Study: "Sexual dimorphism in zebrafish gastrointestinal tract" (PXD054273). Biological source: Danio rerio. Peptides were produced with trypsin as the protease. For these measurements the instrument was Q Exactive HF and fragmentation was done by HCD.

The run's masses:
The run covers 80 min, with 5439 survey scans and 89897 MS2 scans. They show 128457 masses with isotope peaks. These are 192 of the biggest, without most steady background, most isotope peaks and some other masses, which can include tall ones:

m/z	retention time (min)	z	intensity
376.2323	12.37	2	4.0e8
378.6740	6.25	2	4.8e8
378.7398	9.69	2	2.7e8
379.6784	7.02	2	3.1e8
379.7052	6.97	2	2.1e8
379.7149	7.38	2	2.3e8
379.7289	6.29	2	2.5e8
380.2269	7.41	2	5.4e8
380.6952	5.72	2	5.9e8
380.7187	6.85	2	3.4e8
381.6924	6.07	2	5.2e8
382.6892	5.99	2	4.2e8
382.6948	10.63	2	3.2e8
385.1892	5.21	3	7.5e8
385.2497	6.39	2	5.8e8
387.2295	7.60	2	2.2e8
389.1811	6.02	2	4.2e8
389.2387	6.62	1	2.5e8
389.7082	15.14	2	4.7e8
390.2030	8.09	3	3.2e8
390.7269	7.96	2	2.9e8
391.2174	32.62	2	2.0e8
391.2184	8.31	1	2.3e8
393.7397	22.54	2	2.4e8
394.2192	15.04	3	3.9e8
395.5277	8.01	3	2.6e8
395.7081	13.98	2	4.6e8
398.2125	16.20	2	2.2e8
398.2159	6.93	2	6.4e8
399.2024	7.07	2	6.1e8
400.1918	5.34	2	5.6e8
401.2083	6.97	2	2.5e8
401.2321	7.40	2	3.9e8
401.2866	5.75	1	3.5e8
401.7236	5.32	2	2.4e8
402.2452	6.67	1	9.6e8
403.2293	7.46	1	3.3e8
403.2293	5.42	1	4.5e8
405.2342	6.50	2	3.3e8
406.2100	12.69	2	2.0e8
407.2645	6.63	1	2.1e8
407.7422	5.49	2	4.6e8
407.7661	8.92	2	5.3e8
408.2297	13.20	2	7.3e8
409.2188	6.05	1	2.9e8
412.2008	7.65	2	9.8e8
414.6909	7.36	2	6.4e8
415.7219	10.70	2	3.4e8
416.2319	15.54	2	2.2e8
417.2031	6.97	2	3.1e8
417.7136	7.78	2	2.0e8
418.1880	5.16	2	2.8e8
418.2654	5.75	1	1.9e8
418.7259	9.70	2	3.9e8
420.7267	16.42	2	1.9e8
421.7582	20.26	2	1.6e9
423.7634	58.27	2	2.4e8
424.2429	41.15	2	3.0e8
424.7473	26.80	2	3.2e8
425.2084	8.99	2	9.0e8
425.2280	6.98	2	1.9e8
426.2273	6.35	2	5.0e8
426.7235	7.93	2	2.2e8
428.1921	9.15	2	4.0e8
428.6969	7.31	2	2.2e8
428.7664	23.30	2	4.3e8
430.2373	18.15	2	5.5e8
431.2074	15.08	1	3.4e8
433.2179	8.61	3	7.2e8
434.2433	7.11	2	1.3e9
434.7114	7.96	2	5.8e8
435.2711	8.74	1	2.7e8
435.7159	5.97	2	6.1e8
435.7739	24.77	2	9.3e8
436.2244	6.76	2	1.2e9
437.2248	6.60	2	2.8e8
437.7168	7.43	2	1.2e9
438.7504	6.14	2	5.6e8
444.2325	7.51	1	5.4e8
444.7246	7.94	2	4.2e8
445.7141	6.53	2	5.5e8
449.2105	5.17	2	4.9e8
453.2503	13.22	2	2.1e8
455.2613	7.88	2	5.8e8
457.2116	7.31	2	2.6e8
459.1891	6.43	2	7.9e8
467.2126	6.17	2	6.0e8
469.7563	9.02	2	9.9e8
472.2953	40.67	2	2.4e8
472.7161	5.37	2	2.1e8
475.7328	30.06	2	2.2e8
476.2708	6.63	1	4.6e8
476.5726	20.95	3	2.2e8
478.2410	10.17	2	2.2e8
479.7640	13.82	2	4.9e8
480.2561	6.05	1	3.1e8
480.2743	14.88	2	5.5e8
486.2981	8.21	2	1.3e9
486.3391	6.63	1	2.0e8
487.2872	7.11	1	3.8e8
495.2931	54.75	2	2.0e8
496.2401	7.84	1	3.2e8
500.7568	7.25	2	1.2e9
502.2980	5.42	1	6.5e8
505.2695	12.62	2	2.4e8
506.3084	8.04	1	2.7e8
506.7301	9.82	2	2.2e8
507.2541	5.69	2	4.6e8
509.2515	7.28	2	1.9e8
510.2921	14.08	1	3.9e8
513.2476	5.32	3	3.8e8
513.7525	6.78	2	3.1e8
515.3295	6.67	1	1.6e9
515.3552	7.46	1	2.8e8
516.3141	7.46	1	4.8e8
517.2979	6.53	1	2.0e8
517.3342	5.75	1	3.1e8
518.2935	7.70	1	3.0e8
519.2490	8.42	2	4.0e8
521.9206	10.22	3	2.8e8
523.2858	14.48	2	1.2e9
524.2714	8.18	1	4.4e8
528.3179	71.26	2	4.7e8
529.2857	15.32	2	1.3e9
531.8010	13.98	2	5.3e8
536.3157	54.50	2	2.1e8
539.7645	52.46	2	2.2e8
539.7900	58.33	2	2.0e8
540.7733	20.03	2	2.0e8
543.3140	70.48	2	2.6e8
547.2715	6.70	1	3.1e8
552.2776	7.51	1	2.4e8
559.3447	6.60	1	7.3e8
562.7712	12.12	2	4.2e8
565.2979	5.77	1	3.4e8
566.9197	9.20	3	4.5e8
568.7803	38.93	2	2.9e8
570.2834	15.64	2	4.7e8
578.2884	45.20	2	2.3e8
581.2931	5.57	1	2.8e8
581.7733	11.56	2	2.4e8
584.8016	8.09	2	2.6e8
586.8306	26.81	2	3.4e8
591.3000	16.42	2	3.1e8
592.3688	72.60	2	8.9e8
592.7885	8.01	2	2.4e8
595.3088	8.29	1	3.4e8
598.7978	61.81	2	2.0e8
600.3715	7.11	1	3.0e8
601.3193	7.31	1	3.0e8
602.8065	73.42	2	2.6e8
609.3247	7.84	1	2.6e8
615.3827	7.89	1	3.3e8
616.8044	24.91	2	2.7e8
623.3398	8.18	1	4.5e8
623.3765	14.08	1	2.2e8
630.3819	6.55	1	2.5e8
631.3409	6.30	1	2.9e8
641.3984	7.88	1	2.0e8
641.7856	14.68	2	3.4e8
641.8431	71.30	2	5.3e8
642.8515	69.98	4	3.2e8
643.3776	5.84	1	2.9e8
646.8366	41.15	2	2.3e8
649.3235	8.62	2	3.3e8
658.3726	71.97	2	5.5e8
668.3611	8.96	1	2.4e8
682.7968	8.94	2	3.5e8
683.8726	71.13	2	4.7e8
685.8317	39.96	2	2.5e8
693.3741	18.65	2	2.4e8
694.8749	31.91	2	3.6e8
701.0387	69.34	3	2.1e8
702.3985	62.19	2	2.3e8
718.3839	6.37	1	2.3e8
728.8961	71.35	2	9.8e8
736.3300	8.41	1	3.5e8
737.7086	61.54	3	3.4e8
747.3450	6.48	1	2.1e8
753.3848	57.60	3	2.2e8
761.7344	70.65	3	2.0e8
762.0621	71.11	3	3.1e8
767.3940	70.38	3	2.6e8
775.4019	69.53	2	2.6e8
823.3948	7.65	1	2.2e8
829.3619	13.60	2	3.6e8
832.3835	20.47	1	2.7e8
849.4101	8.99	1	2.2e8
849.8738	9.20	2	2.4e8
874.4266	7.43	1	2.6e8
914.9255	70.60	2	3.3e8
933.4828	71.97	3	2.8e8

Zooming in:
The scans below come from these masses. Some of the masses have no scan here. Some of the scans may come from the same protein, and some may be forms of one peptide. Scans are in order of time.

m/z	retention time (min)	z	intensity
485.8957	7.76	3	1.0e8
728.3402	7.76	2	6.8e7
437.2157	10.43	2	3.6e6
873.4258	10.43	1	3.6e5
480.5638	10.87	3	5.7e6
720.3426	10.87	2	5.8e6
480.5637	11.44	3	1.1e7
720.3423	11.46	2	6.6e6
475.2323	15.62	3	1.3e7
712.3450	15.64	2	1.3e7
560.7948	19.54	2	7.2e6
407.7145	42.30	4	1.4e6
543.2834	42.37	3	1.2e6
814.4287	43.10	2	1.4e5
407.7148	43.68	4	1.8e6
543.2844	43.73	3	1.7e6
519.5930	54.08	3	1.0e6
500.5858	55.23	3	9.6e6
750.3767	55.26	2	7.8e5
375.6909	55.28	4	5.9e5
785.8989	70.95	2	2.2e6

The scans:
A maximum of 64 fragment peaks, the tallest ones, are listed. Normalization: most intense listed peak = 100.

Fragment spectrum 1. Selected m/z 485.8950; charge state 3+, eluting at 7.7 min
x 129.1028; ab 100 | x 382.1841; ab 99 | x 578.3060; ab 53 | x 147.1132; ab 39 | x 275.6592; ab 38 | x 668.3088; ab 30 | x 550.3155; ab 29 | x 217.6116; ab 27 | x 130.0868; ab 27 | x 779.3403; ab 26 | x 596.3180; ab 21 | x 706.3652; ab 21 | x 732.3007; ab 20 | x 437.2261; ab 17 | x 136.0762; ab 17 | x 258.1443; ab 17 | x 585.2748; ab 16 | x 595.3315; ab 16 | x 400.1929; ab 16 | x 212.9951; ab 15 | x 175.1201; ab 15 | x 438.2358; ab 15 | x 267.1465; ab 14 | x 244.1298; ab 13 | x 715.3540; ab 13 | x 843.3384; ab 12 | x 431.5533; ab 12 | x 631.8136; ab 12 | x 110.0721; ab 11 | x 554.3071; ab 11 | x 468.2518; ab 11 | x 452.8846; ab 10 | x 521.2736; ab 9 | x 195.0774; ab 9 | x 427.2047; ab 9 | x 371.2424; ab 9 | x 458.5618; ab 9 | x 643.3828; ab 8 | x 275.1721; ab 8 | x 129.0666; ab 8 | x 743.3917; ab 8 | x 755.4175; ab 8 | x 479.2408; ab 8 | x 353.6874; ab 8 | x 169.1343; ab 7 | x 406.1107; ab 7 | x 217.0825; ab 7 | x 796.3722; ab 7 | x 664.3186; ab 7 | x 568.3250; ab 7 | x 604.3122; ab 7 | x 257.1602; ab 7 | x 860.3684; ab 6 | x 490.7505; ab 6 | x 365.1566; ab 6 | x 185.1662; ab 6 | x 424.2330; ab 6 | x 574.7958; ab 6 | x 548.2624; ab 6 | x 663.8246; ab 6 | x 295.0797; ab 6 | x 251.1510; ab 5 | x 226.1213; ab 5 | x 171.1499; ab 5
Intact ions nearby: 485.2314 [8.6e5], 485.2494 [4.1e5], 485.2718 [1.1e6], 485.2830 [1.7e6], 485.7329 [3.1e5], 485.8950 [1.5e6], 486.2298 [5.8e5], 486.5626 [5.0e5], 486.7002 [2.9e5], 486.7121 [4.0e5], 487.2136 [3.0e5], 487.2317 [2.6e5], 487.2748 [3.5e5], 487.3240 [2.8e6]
First choice: ENRPVQM[Oxidation]M[Oxidation]YQK
P(correct): 99%
From: Leukocyte elastase inhibitor isoform X1 (serpinb1, A0AC58I2K6)
Peak assignments:
- 129.1028: y1-18
- 130.0868: y1-17
- 136.0762: imm(Y)
- 147.1132: y1
- 257.1602: y2-18
- 258.1443: y2-17
- 275.1721: y2
- 295.0797: int(M[Oxidation]M[Oxidation])
- 353.6874: b6-18^2
- 382.1841: b3-18
- 400.1929: b3
- 427.2047: b7-18^2
- 438.2358: y3
- 479.2408: b4-18
- 521.2736: y4-64
- 568.3250: a5
- 578.3060: b5-18
- 585.2748: y4
- 596.3180: b5
- 663.8246: y10^2
- 668.3088: y5-64
- 706.3652: b6-18
- 732.3007: y5
- 796.3722: y6-64
- 843.3384: y6-17
- 860.3684: y6

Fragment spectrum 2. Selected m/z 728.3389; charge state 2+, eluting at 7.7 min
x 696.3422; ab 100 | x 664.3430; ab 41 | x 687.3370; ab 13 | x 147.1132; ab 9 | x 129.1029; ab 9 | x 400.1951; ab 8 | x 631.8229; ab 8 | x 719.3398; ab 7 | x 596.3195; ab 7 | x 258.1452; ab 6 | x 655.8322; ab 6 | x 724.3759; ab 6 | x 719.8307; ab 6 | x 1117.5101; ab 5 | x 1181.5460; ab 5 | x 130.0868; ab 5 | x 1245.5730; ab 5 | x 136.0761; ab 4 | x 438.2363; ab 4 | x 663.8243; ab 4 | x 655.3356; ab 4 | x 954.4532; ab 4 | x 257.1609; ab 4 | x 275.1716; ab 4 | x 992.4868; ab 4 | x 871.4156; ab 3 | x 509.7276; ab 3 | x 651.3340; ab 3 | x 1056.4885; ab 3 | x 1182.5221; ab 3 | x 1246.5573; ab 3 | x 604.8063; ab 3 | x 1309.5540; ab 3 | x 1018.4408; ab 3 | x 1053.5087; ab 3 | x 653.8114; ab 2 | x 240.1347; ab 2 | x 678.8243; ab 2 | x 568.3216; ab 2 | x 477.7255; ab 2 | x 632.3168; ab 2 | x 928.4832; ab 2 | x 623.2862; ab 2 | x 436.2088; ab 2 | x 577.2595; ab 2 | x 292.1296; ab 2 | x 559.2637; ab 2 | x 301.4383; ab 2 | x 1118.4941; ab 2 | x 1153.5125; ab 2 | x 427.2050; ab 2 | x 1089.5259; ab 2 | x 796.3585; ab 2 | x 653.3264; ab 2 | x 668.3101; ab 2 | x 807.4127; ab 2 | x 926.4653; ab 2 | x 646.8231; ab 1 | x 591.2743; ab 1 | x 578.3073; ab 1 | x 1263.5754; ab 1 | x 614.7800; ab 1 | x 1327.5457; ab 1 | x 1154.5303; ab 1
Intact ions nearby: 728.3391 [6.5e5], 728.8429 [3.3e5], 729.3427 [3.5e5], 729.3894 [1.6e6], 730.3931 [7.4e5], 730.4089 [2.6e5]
The same neutral mass as scan 1, in a different charge state and at about the same time. Recurring here: scan 1's b3, b5, y1, y2, y3 and y10^2.
First choice: ENRPVQM[Oxidation]M[Oxidation]YQK
P(correct): 99%
From: Leukocyte elastase inhibitor isoform X1 (serpinb1, A0AC58I2K6)
Peak assignments:
- 129.1029: y1-18
- 130.0868: y1-17
- 136.0761: imm(Y)
- 147.1132: y1
- 257.1609: y2-18
- 258.1452: y2-17
- 275.1716: y2
- 400.1951: b3
- 427.2050: b7-18^2
- 436.2088: b7^2
- 438.2363: y3
- 509.7276: b8^2
- 568.3216: a5
- 578.3073: b5-18
- 596.3195: b5
- 631.8229: y10-64^2
- 663.8243: y10^2
- 668.3101: y5-64
- 696.3422: parent-64^2
- 719.3398: parent-18^2
- 719.8307: parent-17^2
- 724.3759: b6
- 807.4127: b7-64
- 871.4156: b7
- 954.4532: b8-64
- 992.4868: y8-64
- 1018.4408: b8
- 1056.4885: y8
- 1117.5101: b9-64
- 1245.5730: b10-64

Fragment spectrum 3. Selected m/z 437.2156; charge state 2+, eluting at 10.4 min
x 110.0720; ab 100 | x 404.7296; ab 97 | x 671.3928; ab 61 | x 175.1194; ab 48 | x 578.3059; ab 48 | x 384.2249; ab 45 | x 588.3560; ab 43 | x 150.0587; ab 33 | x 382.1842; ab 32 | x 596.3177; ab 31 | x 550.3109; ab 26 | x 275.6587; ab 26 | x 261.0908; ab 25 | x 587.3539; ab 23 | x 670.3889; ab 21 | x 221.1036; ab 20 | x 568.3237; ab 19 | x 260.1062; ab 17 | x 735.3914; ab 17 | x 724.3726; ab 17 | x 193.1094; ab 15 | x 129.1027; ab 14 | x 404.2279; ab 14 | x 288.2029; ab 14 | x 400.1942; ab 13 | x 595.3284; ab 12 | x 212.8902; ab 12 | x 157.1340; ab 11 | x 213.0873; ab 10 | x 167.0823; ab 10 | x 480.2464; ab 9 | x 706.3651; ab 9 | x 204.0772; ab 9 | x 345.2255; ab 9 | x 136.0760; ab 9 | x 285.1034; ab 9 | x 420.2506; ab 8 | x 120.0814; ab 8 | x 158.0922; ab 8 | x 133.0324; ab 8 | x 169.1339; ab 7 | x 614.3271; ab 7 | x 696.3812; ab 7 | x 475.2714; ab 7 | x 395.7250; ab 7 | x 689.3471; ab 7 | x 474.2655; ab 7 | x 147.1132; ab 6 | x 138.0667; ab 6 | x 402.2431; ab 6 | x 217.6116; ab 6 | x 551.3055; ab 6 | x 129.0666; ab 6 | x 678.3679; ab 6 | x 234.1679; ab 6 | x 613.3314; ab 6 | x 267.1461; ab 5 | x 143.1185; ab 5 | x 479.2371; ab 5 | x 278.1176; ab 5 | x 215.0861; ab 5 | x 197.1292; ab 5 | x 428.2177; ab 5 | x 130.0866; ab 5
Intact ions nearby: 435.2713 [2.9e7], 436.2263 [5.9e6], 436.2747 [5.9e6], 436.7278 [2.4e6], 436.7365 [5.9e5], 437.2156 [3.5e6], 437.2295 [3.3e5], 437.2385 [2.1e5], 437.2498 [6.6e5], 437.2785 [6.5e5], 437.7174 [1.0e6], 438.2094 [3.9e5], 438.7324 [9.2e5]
Compared with scan 1, the neutral mass is about 582.25 Da lighter. Recurring here: scan 1's b3 and b5. Moved by the same mass: that scan's y5 to 150.0587 (y1 here), y6 to 278.1176 (y2 here).
First choice: ENRPVQM
P(correct): 90%
From: Leukocyte elastase inhibitor isoform X1 (serpinb1, A0AC58I2K6)
Peak assignments:
- 150.0587: y1
- 260.1062: y2-18
- 261.0908: y2-17
- 278.1176: y2
- 382.1842: b3-18
- 400.1942: b3
- 428.2177: parent-18^2
- 479.2371: b4-18
- 568.3237: a5
- 578.3059: b5-18
- 596.3177: b5
- 696.3812: a6
- 706.3651: b6-18
- 724.3726: b6

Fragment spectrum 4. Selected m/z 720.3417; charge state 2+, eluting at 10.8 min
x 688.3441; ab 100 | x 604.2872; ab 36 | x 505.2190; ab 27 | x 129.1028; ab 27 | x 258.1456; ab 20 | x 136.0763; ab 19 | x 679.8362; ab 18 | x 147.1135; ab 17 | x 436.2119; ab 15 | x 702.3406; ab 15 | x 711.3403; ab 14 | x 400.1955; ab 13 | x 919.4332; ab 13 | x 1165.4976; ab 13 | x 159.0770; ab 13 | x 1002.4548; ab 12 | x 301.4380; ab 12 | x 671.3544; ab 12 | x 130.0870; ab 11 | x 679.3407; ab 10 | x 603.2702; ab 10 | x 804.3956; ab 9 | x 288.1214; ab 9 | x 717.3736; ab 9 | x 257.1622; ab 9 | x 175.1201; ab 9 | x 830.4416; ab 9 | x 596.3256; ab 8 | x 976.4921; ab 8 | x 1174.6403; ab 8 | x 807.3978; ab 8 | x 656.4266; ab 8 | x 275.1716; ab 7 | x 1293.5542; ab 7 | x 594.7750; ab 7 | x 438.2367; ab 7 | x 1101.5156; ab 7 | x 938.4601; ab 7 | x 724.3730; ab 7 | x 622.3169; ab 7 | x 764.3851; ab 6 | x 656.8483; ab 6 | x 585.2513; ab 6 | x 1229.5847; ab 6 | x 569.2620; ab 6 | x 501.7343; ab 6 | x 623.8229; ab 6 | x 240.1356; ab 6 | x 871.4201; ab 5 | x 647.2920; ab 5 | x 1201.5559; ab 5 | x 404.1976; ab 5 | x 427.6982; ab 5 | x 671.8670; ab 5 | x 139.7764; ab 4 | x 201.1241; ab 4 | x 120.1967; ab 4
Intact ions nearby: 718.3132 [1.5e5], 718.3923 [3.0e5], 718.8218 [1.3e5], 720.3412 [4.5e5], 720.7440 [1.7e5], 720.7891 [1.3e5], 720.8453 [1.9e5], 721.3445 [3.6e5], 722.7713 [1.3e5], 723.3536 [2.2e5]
Relative to scan 1, the neutral mass is about 15.99 Da lighter. Recurring here: scan 1's b3, b5, y1, y2 and y3.
First choice: ENRPVQM[Oxidation]MYQK
P(correct): 90%
Alternatives: ENRPVQMM[Oxidation]YQK, probability 5%
These differ only in where the modification sits.
From: Leukocyte elastase inhibitor isoform X1 (serpinb1, A0AC58I2K6)
Peak assignments (first sequence):
- 129.1028: y1-18
- 130.0870: y1-17
- 136.0763: imm(Y)
- 147.1135: y1
- 257.1622: y2-18
- 258.1456: y2-17
- 275.1716: y2
- 400.1955: b3
- 427.6982: b7-17^2
- 436.2119: b7^2
- 438.2367: y3
- 501.7343: b8^2
- 596.3256: b5
- 603.2702: int(PVQM[Oxidation]M)
- 647.2920: b10^2
- 688.3441: parent-64^2
- 711.3403: parent-18^2
- 724.3730: b6
- 871.4201: b7
- 938.4601: b8-64
- 976.4921: y8-64
- 1002.4548: b8
- 1101.5156: b9-64
- 1165.4976: b9
- 1229.5847: b10-64
- 1293.5542: b10

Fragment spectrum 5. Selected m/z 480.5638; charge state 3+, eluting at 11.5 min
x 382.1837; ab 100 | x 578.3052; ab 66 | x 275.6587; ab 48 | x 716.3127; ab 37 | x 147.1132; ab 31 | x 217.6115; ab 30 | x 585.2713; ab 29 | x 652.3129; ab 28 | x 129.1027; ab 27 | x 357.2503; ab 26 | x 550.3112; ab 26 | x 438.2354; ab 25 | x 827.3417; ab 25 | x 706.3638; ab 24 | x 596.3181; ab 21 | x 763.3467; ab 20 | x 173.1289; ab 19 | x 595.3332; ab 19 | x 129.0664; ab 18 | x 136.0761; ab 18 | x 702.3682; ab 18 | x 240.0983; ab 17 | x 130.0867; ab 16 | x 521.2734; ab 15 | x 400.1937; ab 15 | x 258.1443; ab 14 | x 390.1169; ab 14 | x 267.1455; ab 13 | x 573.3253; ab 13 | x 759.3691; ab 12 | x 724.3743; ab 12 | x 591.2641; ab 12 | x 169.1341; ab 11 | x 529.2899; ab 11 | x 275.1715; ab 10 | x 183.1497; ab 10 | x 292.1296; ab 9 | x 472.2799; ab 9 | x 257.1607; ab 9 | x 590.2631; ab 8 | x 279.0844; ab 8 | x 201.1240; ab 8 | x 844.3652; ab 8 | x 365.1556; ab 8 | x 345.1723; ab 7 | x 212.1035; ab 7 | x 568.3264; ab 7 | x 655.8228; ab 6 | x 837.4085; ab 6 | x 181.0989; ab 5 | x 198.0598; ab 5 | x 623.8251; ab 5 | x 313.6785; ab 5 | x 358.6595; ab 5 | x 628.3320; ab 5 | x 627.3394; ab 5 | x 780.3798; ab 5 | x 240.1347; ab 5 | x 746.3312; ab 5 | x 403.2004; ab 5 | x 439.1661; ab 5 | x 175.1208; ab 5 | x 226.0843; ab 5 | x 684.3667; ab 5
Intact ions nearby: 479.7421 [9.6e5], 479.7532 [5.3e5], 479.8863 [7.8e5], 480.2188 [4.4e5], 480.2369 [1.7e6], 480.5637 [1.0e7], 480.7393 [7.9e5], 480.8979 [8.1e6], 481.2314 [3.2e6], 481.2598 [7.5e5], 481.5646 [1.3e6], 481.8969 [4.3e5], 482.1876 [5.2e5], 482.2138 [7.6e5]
The same neutral mass as scan 4, in a different charge state. A modification may sit on another residue here, which would move the fragments between the two sites. Recurring here: that scan's b3, b5, b6, y1, y2 and y3.
First choice: ENRPVQMM[Oxidation]YQK
P(correct): 99%
From: Leukocyte elastase inhibitor isoform X1 (serpinb1, A0AC58I2K6)
Peak assignments:
- 129.1027: y1-18
- 130.0867: y1-17
- 136.0761: imm(Y)
- 147.1132: y1
- 226.0843: b2-18
- 257.1607: y2-18
- 258.1443: y2-17
- 275.1715: y2
- 279.0844: int(MM[Oxidation])
- 292.1296: int(YQ)
- 358.6595: y5^2
- 382.1837: b3-18
- 400.1937: b3
- 438.2354: y3
- 439.1661: int(M[Oxidation]YQ)
- 521.2734: y4-64
- 578.3052: b5-18
- 585.2713: y4
- 596.3181: b5
- 623.8251: y10-64^2
- 652.3129: y5-64
- 655.8228: y10^2
- 706.3638: b6-18
- 716.3127: y5
- 724.3743: b6
- 827.3417: y6-17
- 837.4085: b7-18
- 844.3652: y6

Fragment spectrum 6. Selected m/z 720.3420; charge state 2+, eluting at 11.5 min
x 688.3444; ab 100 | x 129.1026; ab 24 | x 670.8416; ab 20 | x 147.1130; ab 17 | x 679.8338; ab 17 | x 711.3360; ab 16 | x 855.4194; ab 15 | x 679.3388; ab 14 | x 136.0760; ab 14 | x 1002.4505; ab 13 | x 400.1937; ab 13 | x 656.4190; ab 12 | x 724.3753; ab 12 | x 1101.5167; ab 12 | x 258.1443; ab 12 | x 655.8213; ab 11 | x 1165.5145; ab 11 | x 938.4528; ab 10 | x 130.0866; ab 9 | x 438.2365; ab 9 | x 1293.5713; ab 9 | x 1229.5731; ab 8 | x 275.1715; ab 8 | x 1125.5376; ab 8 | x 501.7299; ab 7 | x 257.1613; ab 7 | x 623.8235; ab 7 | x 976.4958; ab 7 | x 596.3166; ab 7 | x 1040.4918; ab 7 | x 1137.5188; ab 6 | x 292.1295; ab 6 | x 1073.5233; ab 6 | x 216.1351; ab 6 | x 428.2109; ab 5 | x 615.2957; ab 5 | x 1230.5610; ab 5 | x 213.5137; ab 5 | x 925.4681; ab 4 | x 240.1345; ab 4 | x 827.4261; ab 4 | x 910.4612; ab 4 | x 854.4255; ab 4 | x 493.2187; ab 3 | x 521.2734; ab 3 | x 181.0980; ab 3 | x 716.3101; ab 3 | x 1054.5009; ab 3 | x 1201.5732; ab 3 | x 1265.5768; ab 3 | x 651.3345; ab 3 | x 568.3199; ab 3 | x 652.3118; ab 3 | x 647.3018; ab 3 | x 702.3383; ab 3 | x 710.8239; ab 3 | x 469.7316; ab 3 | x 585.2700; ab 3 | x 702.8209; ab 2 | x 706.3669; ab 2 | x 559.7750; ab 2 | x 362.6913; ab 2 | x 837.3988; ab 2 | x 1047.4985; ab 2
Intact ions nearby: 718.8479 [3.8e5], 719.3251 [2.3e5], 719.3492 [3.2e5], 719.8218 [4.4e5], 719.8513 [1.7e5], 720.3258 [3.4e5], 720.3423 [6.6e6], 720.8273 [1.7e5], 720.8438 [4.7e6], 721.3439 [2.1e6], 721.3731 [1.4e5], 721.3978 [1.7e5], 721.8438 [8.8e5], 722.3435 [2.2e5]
The same neutral mass as scan 5, in a different charge state and at about the same time. The peaks in common include scan 5's b5, b6, y1, y2, y3, y4, y5 and y10^2.
First choice: ENRPVQMM[Oxidation]YQK
P(correct): 99%
From: Leukocyte elastase inhibitor isoform X1 (serpinb1, A0AC58I2K6)
Peak assignments:
- 129.1026: y1-18
- 130.0866: y1-17
- 136.0760: imm(Y)
- 147.1130: y1
- 257.1613: y2-18
- 258.1443: y2-17
- 275.1715: y2
- 362.6913: b6^2
- 400.1937: b3
- 428.2109: b7^2
- 438.2365: y3
- 493.2187: b8-17^2
- 501.7299: b8^2
- 521.2734: y4-64
- 568.3199: a5
- 585.2700: y4
- 596.3166: b5
- 623.8235: y10-64^2
- 652.3118: y5-64
- 655.8213: y10^2
- 688.3444: parent-64^2
- 706.3669: b6-18
- 711.3360: parent-18^2
- 716.3101: y5
- 724.3753: b6
- 827.4261: a7
- 837.3988: b7-18
- 855.4194: b7
- 938.4528: b8-64
- 976.4958: y8-64
- 1002.4505: b8
- 1040.4918: y8
- 1101.5167: b9-64
- 1137.5188: a9
- 1165.5145: b9
- 1229.5731: b10-64
- 1265.5768: a10
- 1293.5713: b10

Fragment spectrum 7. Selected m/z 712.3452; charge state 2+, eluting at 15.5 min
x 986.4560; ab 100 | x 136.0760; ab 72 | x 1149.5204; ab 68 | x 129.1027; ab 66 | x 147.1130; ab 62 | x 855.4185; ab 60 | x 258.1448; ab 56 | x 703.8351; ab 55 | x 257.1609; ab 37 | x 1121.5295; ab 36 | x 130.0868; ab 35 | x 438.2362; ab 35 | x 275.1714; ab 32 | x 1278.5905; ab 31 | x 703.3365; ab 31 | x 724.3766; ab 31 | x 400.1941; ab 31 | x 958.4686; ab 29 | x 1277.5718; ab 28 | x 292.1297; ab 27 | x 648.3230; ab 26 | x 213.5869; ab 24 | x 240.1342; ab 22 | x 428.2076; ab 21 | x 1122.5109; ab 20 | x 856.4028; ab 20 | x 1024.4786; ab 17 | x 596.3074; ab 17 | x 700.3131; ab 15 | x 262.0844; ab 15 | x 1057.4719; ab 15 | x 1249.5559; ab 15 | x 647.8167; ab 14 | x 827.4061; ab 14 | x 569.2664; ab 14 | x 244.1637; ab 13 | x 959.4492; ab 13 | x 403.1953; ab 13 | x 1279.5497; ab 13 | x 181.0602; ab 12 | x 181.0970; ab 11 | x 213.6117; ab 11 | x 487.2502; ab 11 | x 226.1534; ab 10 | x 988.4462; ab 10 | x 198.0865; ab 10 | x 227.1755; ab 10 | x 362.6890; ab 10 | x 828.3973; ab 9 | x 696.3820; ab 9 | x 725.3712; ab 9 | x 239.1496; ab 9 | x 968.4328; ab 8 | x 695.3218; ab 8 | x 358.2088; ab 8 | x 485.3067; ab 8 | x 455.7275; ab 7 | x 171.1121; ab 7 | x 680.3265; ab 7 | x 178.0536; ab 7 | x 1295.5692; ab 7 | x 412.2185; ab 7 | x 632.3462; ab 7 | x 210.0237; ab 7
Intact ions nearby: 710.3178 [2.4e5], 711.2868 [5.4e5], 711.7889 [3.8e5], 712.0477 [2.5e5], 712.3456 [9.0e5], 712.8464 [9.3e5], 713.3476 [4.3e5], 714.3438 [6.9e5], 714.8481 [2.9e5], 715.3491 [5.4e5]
Against scan 4, the neutral mass is about 15.99 Da lighter. Shared peaks include that scan's b3, b6, y1, y2 and y3. Shifted by that mass, divided by the ion's charge: scan 4's b7 to 855.4185, b7^2 to 428.2076, b8 to 986.4560, b9 to 1149.5204, b10 to 1277.5718.
First choice: ENRPVQMMYQK
P(correct): 99%
From: Leukocyte elastase inhibitor isoform X1 (serpinb1, A0AC58I2K6)
Peak assignments:
- 129.1027: y1-18
- 130.0868: y1-17
- 136.0760: imm(Y)
- 147.1130: y1
- 257.1609: y2-18
- 258.1448: y2-17
- 275.1714: y2
- 292.1297: int(YQ)
- 362.6890: b6^2
- 400.1941: b3
- 428.2076: b7^2
- 438.2362: y3
- 569.2664: y4
- 596.3074: b5
- 647.8167: y10^2
- 696.3820: a6
- 700.3131: y5
- 703.3365: parent-18^2
- 703.8351: parent-17^2
- 724.3766: b6
- 855.4185: b7
- 968.4328: b8-18
- 986.4560: b8
- 1024.4786: y8
- 1149.5204: b9
- 1277.5718: b10

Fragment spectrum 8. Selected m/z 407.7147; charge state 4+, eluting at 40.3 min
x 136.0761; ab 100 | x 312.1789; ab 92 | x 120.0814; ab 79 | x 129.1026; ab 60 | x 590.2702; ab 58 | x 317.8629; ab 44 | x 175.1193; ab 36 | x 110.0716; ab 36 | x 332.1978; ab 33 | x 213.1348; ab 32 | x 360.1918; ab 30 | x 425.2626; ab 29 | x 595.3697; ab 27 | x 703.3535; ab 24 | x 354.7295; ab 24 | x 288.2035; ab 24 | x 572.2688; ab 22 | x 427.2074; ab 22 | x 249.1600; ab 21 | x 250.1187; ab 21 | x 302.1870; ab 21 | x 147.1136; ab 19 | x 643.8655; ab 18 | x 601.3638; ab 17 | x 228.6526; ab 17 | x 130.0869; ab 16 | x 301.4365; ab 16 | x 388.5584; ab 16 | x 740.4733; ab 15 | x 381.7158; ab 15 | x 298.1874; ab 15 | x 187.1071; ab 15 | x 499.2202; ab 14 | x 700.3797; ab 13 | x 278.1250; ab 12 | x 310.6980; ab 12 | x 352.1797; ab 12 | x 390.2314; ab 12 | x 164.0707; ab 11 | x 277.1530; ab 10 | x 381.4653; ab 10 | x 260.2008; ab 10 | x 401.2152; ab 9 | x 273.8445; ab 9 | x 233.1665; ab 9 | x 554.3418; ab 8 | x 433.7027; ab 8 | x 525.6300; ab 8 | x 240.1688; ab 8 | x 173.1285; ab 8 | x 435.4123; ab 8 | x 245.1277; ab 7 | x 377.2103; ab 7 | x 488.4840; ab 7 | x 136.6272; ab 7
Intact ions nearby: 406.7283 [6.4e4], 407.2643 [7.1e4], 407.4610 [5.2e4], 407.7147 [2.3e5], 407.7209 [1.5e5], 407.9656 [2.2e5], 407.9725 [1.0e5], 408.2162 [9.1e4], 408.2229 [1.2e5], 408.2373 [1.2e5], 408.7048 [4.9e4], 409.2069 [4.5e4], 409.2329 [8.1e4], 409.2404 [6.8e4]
First choice: KKFPFNYIYDHR
P(correct): 99%
From: Leukocyte elastase inhibitor isoform X1 (serpinb1, A0AC58I2K6)
Peak assignments:
- 110.0716: imm(H)
- 120.0814: imm(F)
- 129.1026: b2^2
- 136.0761: imm(Y)
- 175.1193: y1
- 240.1688: b2-17
- 245.1277: int(FP)
- 249.1600: int(YI-28)
- 277.1530: int(YI)
- 312.1789: y2
- 352.1797: y5^2
- 381.7158: b6^2
- 401.2152: b9^3
- 427.2074: y3
- 590.2702: y4
- 703.3535: y5

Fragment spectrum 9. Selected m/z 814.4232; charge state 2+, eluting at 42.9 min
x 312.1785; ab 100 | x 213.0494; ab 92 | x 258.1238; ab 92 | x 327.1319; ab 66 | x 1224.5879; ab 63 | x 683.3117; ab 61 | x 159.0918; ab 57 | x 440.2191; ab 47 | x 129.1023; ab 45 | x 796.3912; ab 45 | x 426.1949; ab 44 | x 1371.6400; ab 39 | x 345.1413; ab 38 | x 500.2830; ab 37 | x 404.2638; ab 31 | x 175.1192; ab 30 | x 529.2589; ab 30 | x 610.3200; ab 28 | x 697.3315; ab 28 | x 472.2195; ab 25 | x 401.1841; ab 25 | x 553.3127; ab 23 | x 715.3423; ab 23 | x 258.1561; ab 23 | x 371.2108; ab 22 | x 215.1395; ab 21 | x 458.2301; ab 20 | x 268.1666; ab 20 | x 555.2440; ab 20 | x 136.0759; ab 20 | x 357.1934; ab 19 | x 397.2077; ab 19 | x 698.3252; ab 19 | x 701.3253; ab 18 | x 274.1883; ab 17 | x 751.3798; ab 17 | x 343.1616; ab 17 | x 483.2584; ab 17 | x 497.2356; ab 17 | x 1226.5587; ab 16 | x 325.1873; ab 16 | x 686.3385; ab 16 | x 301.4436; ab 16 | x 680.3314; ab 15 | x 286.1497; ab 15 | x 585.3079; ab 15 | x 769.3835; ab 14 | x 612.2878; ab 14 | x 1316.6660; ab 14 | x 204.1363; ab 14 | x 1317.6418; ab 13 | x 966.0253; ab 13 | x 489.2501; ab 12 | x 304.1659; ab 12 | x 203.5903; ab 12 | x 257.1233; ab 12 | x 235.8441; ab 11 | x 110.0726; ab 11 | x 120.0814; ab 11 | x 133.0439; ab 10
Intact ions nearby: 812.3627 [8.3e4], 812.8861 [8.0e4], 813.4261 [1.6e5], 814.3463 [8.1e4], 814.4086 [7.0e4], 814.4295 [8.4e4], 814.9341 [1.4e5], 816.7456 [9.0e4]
First choice: KKFPFNYIYDHR
P(correct): 90%
From: Leukocyte elastase inhibitor isoform X1 (serpinb1, A0AC58I2K6)
Peak assignments:
- 110.0726: imm(H)
- 120.0814: imm(F)
- 136.0759: imm(Y)
- 175.1192: y1
- 312.1785: y2
- 404.2638: b3
- 440.2191: int(YIY)
- 555.2440: int(YIYD)
- 686.3385: y10^2
- 1224.5879: y9
- 1316.6660: b10
- 1371.6400: y10

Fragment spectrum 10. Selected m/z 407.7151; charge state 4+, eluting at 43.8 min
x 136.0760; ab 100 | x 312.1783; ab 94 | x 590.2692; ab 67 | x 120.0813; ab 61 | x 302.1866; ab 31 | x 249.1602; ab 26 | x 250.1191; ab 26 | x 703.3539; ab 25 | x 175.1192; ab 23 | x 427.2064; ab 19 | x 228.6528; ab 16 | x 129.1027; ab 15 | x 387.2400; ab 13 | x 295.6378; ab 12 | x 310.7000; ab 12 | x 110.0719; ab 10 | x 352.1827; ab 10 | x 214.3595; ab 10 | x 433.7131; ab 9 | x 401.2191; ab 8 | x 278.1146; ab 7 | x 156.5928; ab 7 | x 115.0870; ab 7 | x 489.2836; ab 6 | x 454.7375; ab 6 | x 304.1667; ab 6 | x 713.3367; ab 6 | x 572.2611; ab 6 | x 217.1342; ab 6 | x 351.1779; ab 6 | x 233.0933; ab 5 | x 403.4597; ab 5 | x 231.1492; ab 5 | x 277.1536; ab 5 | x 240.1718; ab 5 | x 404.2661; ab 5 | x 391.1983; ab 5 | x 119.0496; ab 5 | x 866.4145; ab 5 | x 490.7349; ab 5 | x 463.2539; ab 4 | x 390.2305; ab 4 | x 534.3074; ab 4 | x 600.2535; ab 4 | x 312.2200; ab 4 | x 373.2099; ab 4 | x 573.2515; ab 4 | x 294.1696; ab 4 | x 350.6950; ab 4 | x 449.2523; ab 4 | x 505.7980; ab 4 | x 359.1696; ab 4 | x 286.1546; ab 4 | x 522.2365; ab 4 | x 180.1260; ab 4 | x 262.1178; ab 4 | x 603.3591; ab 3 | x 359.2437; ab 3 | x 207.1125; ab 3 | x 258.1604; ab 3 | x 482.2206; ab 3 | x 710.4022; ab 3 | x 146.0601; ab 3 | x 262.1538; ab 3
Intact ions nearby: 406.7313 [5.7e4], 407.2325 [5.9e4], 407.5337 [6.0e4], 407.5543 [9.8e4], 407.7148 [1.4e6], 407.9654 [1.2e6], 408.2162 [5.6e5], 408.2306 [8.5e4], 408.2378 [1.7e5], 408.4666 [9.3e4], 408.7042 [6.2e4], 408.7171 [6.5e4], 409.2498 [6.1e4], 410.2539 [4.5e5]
The same neutral mass as scan 9, in a different charge state. Recurring here: that scan's b3, y1 and y2.
First choice: KKFPFNYIYDHR
P(correct): 99%
From: Leukocyte elastase inhibitor isoform X1 (serpinb1, A0AC58I2K6)
Peak assignments:
- 110.0719: imm(H)
- 120.0813: imm(F)
- 129.1027: b2^2
- 136.0760: imm(Y)
- 156.5928: y2^2
- 175.1192: y1
- 240.1718: b2-17
- 249.1602: int(YI-28)
- 250.1191: int(NY-28)
- 262.1178: int(FN)
- 277.1536: int(YI)
- 278.1146: int(NY)
- 294.1696: y2-18
- 295.6378: y4^2
- 312.1783: y2
- 352.1827: y5^2
- 359.1696: int(PFN)
- 373.2099: b6-17^2
- 387.2400: b3-17
- 391.1983: int(NYI)
- 401.2191: b9^3
- 403.4597: parent-17^4
- 404.2661: b3
- 427.2064: y3
- 433.7131: y6^2
- 454.7375: b7-17^2
- 463.2539: b7^2
- 482.2206: y7-17^2
- 490.7349: y7^2
- 522.2365: int(PFNY)
- 572.2611: y4-18
- 590.2692: y4
- 703.3539: y5
- 866.4145: y6

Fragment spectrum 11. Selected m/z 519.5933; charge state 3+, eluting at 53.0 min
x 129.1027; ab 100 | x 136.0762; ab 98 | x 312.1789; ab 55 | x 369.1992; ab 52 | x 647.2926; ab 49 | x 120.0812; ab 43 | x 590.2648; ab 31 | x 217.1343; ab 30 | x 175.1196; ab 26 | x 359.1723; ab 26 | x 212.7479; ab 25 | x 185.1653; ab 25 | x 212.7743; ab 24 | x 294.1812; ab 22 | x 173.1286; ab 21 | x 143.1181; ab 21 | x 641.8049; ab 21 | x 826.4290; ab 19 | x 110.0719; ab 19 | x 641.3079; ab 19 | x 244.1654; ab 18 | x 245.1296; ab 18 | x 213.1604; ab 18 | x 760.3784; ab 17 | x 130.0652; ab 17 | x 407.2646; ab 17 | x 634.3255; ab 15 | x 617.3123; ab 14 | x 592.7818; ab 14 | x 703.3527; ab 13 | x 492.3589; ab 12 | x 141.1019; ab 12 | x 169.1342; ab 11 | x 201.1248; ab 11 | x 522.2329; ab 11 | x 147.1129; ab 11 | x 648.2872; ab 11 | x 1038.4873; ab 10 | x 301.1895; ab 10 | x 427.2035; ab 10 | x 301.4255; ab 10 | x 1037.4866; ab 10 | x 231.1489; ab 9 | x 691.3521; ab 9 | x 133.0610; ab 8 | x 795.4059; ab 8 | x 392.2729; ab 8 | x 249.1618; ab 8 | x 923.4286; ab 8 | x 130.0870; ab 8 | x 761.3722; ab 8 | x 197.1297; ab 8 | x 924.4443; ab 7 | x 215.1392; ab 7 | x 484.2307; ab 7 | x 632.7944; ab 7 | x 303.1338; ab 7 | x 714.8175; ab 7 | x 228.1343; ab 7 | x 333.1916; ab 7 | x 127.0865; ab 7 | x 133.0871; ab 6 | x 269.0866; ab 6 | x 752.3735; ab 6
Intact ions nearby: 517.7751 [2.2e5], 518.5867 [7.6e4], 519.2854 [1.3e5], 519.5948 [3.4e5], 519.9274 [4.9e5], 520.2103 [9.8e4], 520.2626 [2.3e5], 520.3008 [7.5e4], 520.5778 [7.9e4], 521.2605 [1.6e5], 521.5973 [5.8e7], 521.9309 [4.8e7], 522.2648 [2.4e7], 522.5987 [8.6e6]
First choice: KFPFNYIYDH[Carbamidomethyl]R
P(correct): 40%
Alternatives: KFPFNYIYD[Carbamidomethyl]HR, probability 30%
These differ only in where the modification sits.
From: Leukocyte elastase inhibitor isoform X1 (serpinb1, A0AC58I2K6), if the peptide is right
Peak assignments (first sequence):
- 110.0719: imm(H)
- 120.0812: imm(F)
- 136.0762: imm(Y)
- 175.1196: y1
- 359.1723: int(PFN)
- 369.1992: y2
- 484.2307: y3
- 592.7818: y8^2
- 617.3123: b5-17
- 632.7944: y9-17^2
- 641.3079: y9^2
- 641.8049: y9^2+i
- 647.2926: y4
- 760.3784: y5
- 1037.4866: y7
- 1038.4873: y7+i

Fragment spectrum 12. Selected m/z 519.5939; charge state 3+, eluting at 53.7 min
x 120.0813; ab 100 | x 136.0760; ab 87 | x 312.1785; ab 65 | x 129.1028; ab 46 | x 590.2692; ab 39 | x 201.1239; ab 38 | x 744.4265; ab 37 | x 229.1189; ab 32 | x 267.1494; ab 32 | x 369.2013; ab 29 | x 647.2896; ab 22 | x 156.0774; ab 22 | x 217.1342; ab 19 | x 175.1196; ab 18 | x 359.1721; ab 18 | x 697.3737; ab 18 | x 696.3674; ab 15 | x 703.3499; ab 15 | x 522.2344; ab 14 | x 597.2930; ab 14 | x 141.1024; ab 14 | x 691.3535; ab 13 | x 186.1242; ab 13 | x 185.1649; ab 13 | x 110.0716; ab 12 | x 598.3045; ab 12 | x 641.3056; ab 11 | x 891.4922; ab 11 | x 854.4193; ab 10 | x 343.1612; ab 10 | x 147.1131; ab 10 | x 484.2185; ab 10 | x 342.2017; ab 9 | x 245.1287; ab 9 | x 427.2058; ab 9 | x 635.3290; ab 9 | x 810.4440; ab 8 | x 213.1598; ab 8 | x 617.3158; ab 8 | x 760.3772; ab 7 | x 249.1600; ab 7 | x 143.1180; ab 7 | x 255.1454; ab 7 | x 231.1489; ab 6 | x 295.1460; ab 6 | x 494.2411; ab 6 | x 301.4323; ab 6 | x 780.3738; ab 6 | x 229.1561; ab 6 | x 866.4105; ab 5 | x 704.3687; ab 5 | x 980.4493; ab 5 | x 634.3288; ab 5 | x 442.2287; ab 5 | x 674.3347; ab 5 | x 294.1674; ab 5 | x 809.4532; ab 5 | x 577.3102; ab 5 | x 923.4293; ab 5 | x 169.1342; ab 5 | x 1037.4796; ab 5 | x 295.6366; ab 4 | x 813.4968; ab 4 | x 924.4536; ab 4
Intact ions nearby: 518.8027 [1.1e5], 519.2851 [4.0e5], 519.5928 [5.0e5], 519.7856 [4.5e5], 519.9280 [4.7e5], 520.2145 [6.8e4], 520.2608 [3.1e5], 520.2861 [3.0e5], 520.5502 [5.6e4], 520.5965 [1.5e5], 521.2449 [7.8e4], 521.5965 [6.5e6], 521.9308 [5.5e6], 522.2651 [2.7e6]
First choice: no reliable match

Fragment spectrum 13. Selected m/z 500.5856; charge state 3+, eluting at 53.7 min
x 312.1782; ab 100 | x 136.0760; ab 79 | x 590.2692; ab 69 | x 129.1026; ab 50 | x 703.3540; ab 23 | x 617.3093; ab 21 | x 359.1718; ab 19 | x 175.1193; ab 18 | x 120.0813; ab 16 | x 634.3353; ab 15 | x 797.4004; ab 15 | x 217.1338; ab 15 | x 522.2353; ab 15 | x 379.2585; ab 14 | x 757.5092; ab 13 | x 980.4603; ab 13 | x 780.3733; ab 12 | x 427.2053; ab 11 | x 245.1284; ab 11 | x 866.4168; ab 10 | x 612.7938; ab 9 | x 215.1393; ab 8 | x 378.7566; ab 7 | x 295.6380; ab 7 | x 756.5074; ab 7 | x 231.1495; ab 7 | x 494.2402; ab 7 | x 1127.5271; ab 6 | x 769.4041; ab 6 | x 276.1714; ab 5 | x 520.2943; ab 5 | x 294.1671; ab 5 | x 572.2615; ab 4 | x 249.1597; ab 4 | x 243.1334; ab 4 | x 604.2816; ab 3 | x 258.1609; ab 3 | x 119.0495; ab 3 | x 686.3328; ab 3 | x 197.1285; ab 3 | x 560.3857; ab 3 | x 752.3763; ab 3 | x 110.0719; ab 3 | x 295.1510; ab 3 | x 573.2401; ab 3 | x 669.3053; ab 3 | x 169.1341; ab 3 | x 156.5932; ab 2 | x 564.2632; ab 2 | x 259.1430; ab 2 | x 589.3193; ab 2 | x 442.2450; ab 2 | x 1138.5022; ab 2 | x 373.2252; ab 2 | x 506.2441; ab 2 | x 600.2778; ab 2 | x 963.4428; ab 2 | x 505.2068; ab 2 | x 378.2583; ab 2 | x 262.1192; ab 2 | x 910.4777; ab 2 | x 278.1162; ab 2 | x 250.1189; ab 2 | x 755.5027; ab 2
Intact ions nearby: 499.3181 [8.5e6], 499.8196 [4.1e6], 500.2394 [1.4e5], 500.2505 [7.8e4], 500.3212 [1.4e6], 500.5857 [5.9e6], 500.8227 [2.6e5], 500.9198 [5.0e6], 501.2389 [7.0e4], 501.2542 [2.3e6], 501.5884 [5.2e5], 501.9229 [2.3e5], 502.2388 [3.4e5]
Compared with scan 8, the neutral mass is about 128.09 Da lighter. Recurring here: scan 8's y1, y2, y3, y4 and y5.
First choice: KFPFNYIYDHR
P(correct): 99%
From: Leukocyte elastase inhibitor isoform X1 (serpinb1, A0AC58I2K6)
Peak assignments:
- 110.0719: imm(H)
- 120.0813: imm(F)
- 136.0760: imm(Y)
- 156.5932: y2^2
- 175.1193: y1
- 217.1338: int(FP-28)
- 245.1284: int(FP)
- 250.1189: int(NY-28)
- 258.1609: b2-18
- 259.1430: b2-17
- 262.1192: int(FN)
- 276.1714: b2
- 278.1162: int(NY)
- 294.1671: y2-18
- 295.1510: y2-17
- 295.6380: y4^2
- 312.1782: y2
- 359.1718: int(PFN)
- 373.2252: b3
- 427.2053: y3
- 506.2441: int(FPFN)
- 520.2943: b4
- 522.2353: int(PFNY)
- 564.2632: y8^2
- 572.2615: y4-18
- 573.2401: y4-17
- 590.2692: y4
- 604.2816: y9-17^2
- 612.7938: y9^2
- 617.3093: b5-17
- 634.3353: b5
- 686.3328: y10^2
- 703.3540: y5
- 769.4041: a6
- 780.3733: b6-17
- 797.4004: b6
- 866.4168: y6
- 910.4777: b7
- 980.4603: y7
- 1127.5271: y8

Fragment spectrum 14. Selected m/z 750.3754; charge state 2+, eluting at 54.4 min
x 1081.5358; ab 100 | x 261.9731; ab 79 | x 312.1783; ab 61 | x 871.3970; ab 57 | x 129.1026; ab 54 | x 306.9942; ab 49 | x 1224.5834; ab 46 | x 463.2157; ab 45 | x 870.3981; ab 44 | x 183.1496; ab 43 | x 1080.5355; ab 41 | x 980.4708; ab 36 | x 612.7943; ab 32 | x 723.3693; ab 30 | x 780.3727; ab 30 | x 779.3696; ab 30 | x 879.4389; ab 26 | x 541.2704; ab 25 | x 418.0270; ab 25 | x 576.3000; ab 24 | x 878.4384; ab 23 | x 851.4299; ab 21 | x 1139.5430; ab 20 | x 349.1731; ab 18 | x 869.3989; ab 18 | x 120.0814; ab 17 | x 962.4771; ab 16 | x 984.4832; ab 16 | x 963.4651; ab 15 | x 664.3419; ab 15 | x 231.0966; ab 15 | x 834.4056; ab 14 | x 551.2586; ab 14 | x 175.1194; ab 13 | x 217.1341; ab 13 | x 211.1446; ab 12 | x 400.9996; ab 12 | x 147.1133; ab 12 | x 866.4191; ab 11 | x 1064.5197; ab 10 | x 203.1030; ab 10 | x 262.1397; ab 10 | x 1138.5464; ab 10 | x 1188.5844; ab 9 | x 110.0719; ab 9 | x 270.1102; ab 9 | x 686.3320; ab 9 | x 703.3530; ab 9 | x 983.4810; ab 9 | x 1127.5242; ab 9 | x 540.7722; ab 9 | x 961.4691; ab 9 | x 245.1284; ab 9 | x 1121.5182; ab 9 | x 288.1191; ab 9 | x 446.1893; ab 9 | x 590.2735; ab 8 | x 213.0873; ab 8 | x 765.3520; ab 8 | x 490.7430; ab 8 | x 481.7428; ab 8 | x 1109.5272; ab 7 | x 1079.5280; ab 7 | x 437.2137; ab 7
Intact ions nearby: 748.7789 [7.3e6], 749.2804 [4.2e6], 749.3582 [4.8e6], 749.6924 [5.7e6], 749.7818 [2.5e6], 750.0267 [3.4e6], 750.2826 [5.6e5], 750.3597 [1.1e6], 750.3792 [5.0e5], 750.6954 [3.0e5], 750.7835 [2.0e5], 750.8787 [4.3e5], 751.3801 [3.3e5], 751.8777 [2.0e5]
Same neutral mass as scan 13, in a different charge state. Recurring here: scan 13's y2, y4, y5, y6, y7, y8, y9^2 and y10^2.
First choice: KFPFNYIYDHR
P(correct): 99%
From: Leukocyte elastase inhibitor isoform X1 (serpinb1, A0AC58I2K6)
Peak assignments:
- 110.0719: imm(H)
- 120.0814: imm(F)
- 175.1194: y1
- 312.1783: y2
- 590.2735: y4
- 612.7943: y9^2
- 686.3320: y10^2
- 703.3530: y5
- 780.3727: b6-17
- 866.4191: y6
- 980.4708: y7
- 1109.5272: y8-18
- 1127.5242: y8
- 1188.5844: b9
- 1224.5834: y9

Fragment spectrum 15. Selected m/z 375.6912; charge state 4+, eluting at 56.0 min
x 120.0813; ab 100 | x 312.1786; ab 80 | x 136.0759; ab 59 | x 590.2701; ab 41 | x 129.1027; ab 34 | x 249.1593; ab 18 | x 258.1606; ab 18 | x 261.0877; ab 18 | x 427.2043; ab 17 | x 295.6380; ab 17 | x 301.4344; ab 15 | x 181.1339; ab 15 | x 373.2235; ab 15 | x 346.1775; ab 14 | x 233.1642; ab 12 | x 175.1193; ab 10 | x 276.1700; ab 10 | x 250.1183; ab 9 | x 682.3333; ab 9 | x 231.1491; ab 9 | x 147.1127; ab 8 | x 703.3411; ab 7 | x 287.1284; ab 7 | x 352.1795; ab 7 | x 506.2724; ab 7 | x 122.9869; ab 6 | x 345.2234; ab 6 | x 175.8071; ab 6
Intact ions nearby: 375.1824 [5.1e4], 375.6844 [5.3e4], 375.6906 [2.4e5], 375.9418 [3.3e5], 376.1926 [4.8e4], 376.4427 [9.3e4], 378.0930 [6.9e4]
Same neutral mass as scan 14, in a different charge state, but 2 min later. Recurring here: scan 14's y1, y2 and y4.
First choice: KFPFNYIYDHR
P(correct): 99%
From: Leukocyte elastase inhibitor isoform X1 (serpinb1, A0AC58I2K6)
Peak assignments:
- 120.0813: imm(F)
- 136.0759: imm(Y)
- 175.1193: y1
- 258.1606: b2-18
- 276.1700: b2
- 287.1284: y4-17^2
- 295.6380: y4^2
- 312.1786: y2
- 345.2234: a3
- 352.1795: y5^2
- 373.2235: b3
- 427.2043: y3
- 590.2701: y4

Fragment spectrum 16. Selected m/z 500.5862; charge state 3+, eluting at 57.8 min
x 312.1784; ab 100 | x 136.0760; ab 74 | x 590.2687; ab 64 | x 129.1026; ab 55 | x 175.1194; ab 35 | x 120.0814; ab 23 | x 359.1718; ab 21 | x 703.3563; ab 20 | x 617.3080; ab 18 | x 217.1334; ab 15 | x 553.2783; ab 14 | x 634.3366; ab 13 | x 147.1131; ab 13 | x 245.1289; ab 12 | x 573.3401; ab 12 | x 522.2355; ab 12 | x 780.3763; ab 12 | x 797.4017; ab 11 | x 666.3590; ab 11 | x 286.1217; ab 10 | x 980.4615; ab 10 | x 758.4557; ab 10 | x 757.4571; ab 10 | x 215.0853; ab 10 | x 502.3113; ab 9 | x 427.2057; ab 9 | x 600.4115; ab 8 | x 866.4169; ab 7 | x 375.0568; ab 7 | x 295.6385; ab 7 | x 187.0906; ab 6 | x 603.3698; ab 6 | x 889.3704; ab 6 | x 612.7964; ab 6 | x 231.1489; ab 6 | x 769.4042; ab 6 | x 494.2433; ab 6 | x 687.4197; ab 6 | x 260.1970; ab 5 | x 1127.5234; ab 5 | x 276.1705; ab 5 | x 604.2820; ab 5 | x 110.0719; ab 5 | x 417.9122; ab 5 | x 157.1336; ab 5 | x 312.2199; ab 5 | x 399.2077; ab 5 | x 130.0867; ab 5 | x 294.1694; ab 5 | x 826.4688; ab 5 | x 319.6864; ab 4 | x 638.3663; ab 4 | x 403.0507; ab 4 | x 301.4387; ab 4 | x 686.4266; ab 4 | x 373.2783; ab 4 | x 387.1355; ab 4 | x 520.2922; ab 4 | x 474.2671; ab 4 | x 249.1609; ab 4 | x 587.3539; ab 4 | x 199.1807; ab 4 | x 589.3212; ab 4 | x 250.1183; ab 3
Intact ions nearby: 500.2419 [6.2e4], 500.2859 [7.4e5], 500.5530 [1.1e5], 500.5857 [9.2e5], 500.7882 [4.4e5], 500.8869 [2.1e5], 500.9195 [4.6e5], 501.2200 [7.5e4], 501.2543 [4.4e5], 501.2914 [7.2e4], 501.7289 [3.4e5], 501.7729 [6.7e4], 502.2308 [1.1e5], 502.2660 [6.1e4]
Same neutral mass as scan 14, at another charge, but 3 min later. Shared peaks include that scan's y1, y2, y4, y5, y6, y7, y8 and y9^2.
First choice: KFPFNYIYDHR
P(correct): 99%
From: Leukocyte elastase inhibitor isoform X1 (serpinb1, A0AC58I2K6)
Peak assignments:
- 110.0719: imm(H)
- 120.0814: imm(F)
- 136.0760: imm(Y)
- 175.1194: y1
- 217.1334: int(FP-28)
- 245.1289: int(FP)
- 276.1705: b2
- 294.1694: y2-18
- 295.6385: y4^2
- 312.1784: y2
- 359.1718: int(PFN)
- 399.2077: b6^2
- 427.2057: y3
- 520.2922: b4
- 522.2355: int(PFNY)
- 590.2687: y4
- 604.2820: y9-17^2
- 612.7964: y9^2
- 617.3080: b5-17
- 634.3366: b5
- 703.3563: y5
- 769.4042: a6
- 780.3763: b6-17
- 797.4017: b6
- 866.4169: y6
- 980.4615: y7
- 1127.5234: y8

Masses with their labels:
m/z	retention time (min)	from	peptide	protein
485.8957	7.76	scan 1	ENRPVQM[Oxidation]M[Oxidation]YQK	serpinb1
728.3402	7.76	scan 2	ENRPVQM[Oxidation]M[Oxidation]YQK	serpinb1
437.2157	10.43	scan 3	ENRPVQM	serpinb1
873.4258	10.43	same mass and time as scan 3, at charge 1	ENRPVQM	serpinb1
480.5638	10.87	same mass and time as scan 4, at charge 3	ENRPVQM[Oxidation]MYQK (site uncertain)	serpinb1
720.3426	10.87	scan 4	ENRPVQM[Oxidation]MYQK (site uncertain)	serpinb1
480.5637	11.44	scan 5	ENRPVQMM[Oxidation]YQK	serpinb1
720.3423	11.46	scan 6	ENRPVQMM[Oxidation]YQK	serpinb1
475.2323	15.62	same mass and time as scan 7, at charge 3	ENRPVQMMYQK	serpinb1
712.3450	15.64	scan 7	ENRPVQMMYQK	serpinb1
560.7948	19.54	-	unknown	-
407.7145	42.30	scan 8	KKFPFNYIYDHR	serpinb1
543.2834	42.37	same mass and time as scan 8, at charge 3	KKFPFNYIYDHR	serpinb1
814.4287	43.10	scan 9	KKFPFNYIYDHR	serpinb1
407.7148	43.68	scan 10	KKFPFNYIYDHR	serpinb1
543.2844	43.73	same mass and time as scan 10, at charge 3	KKFPFNYIYDHR	serpinb1
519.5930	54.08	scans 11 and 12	KFPFNYIYDH[Carbamidomethyl]R (only a guess)	serpinb1, if the peptide is right
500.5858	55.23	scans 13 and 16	KFPFNYIYDHR	serpinb1
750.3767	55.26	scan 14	KFPFNYIYDHR	serpinb1
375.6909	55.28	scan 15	KFPFNYIYDHR	serpinb1
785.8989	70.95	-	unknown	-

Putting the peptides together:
- Scans 1, 2, 3, 4, 5, 6, 7, 8, 9, 10, 13, 14, 15 and 16: 4 peptides of Leukocyte elastase inhibitor isoform X1 (serpinb1, A0AC58I2K6). These scans cover residues 191-213 of its 380 residues. Scan 11 may belong here too.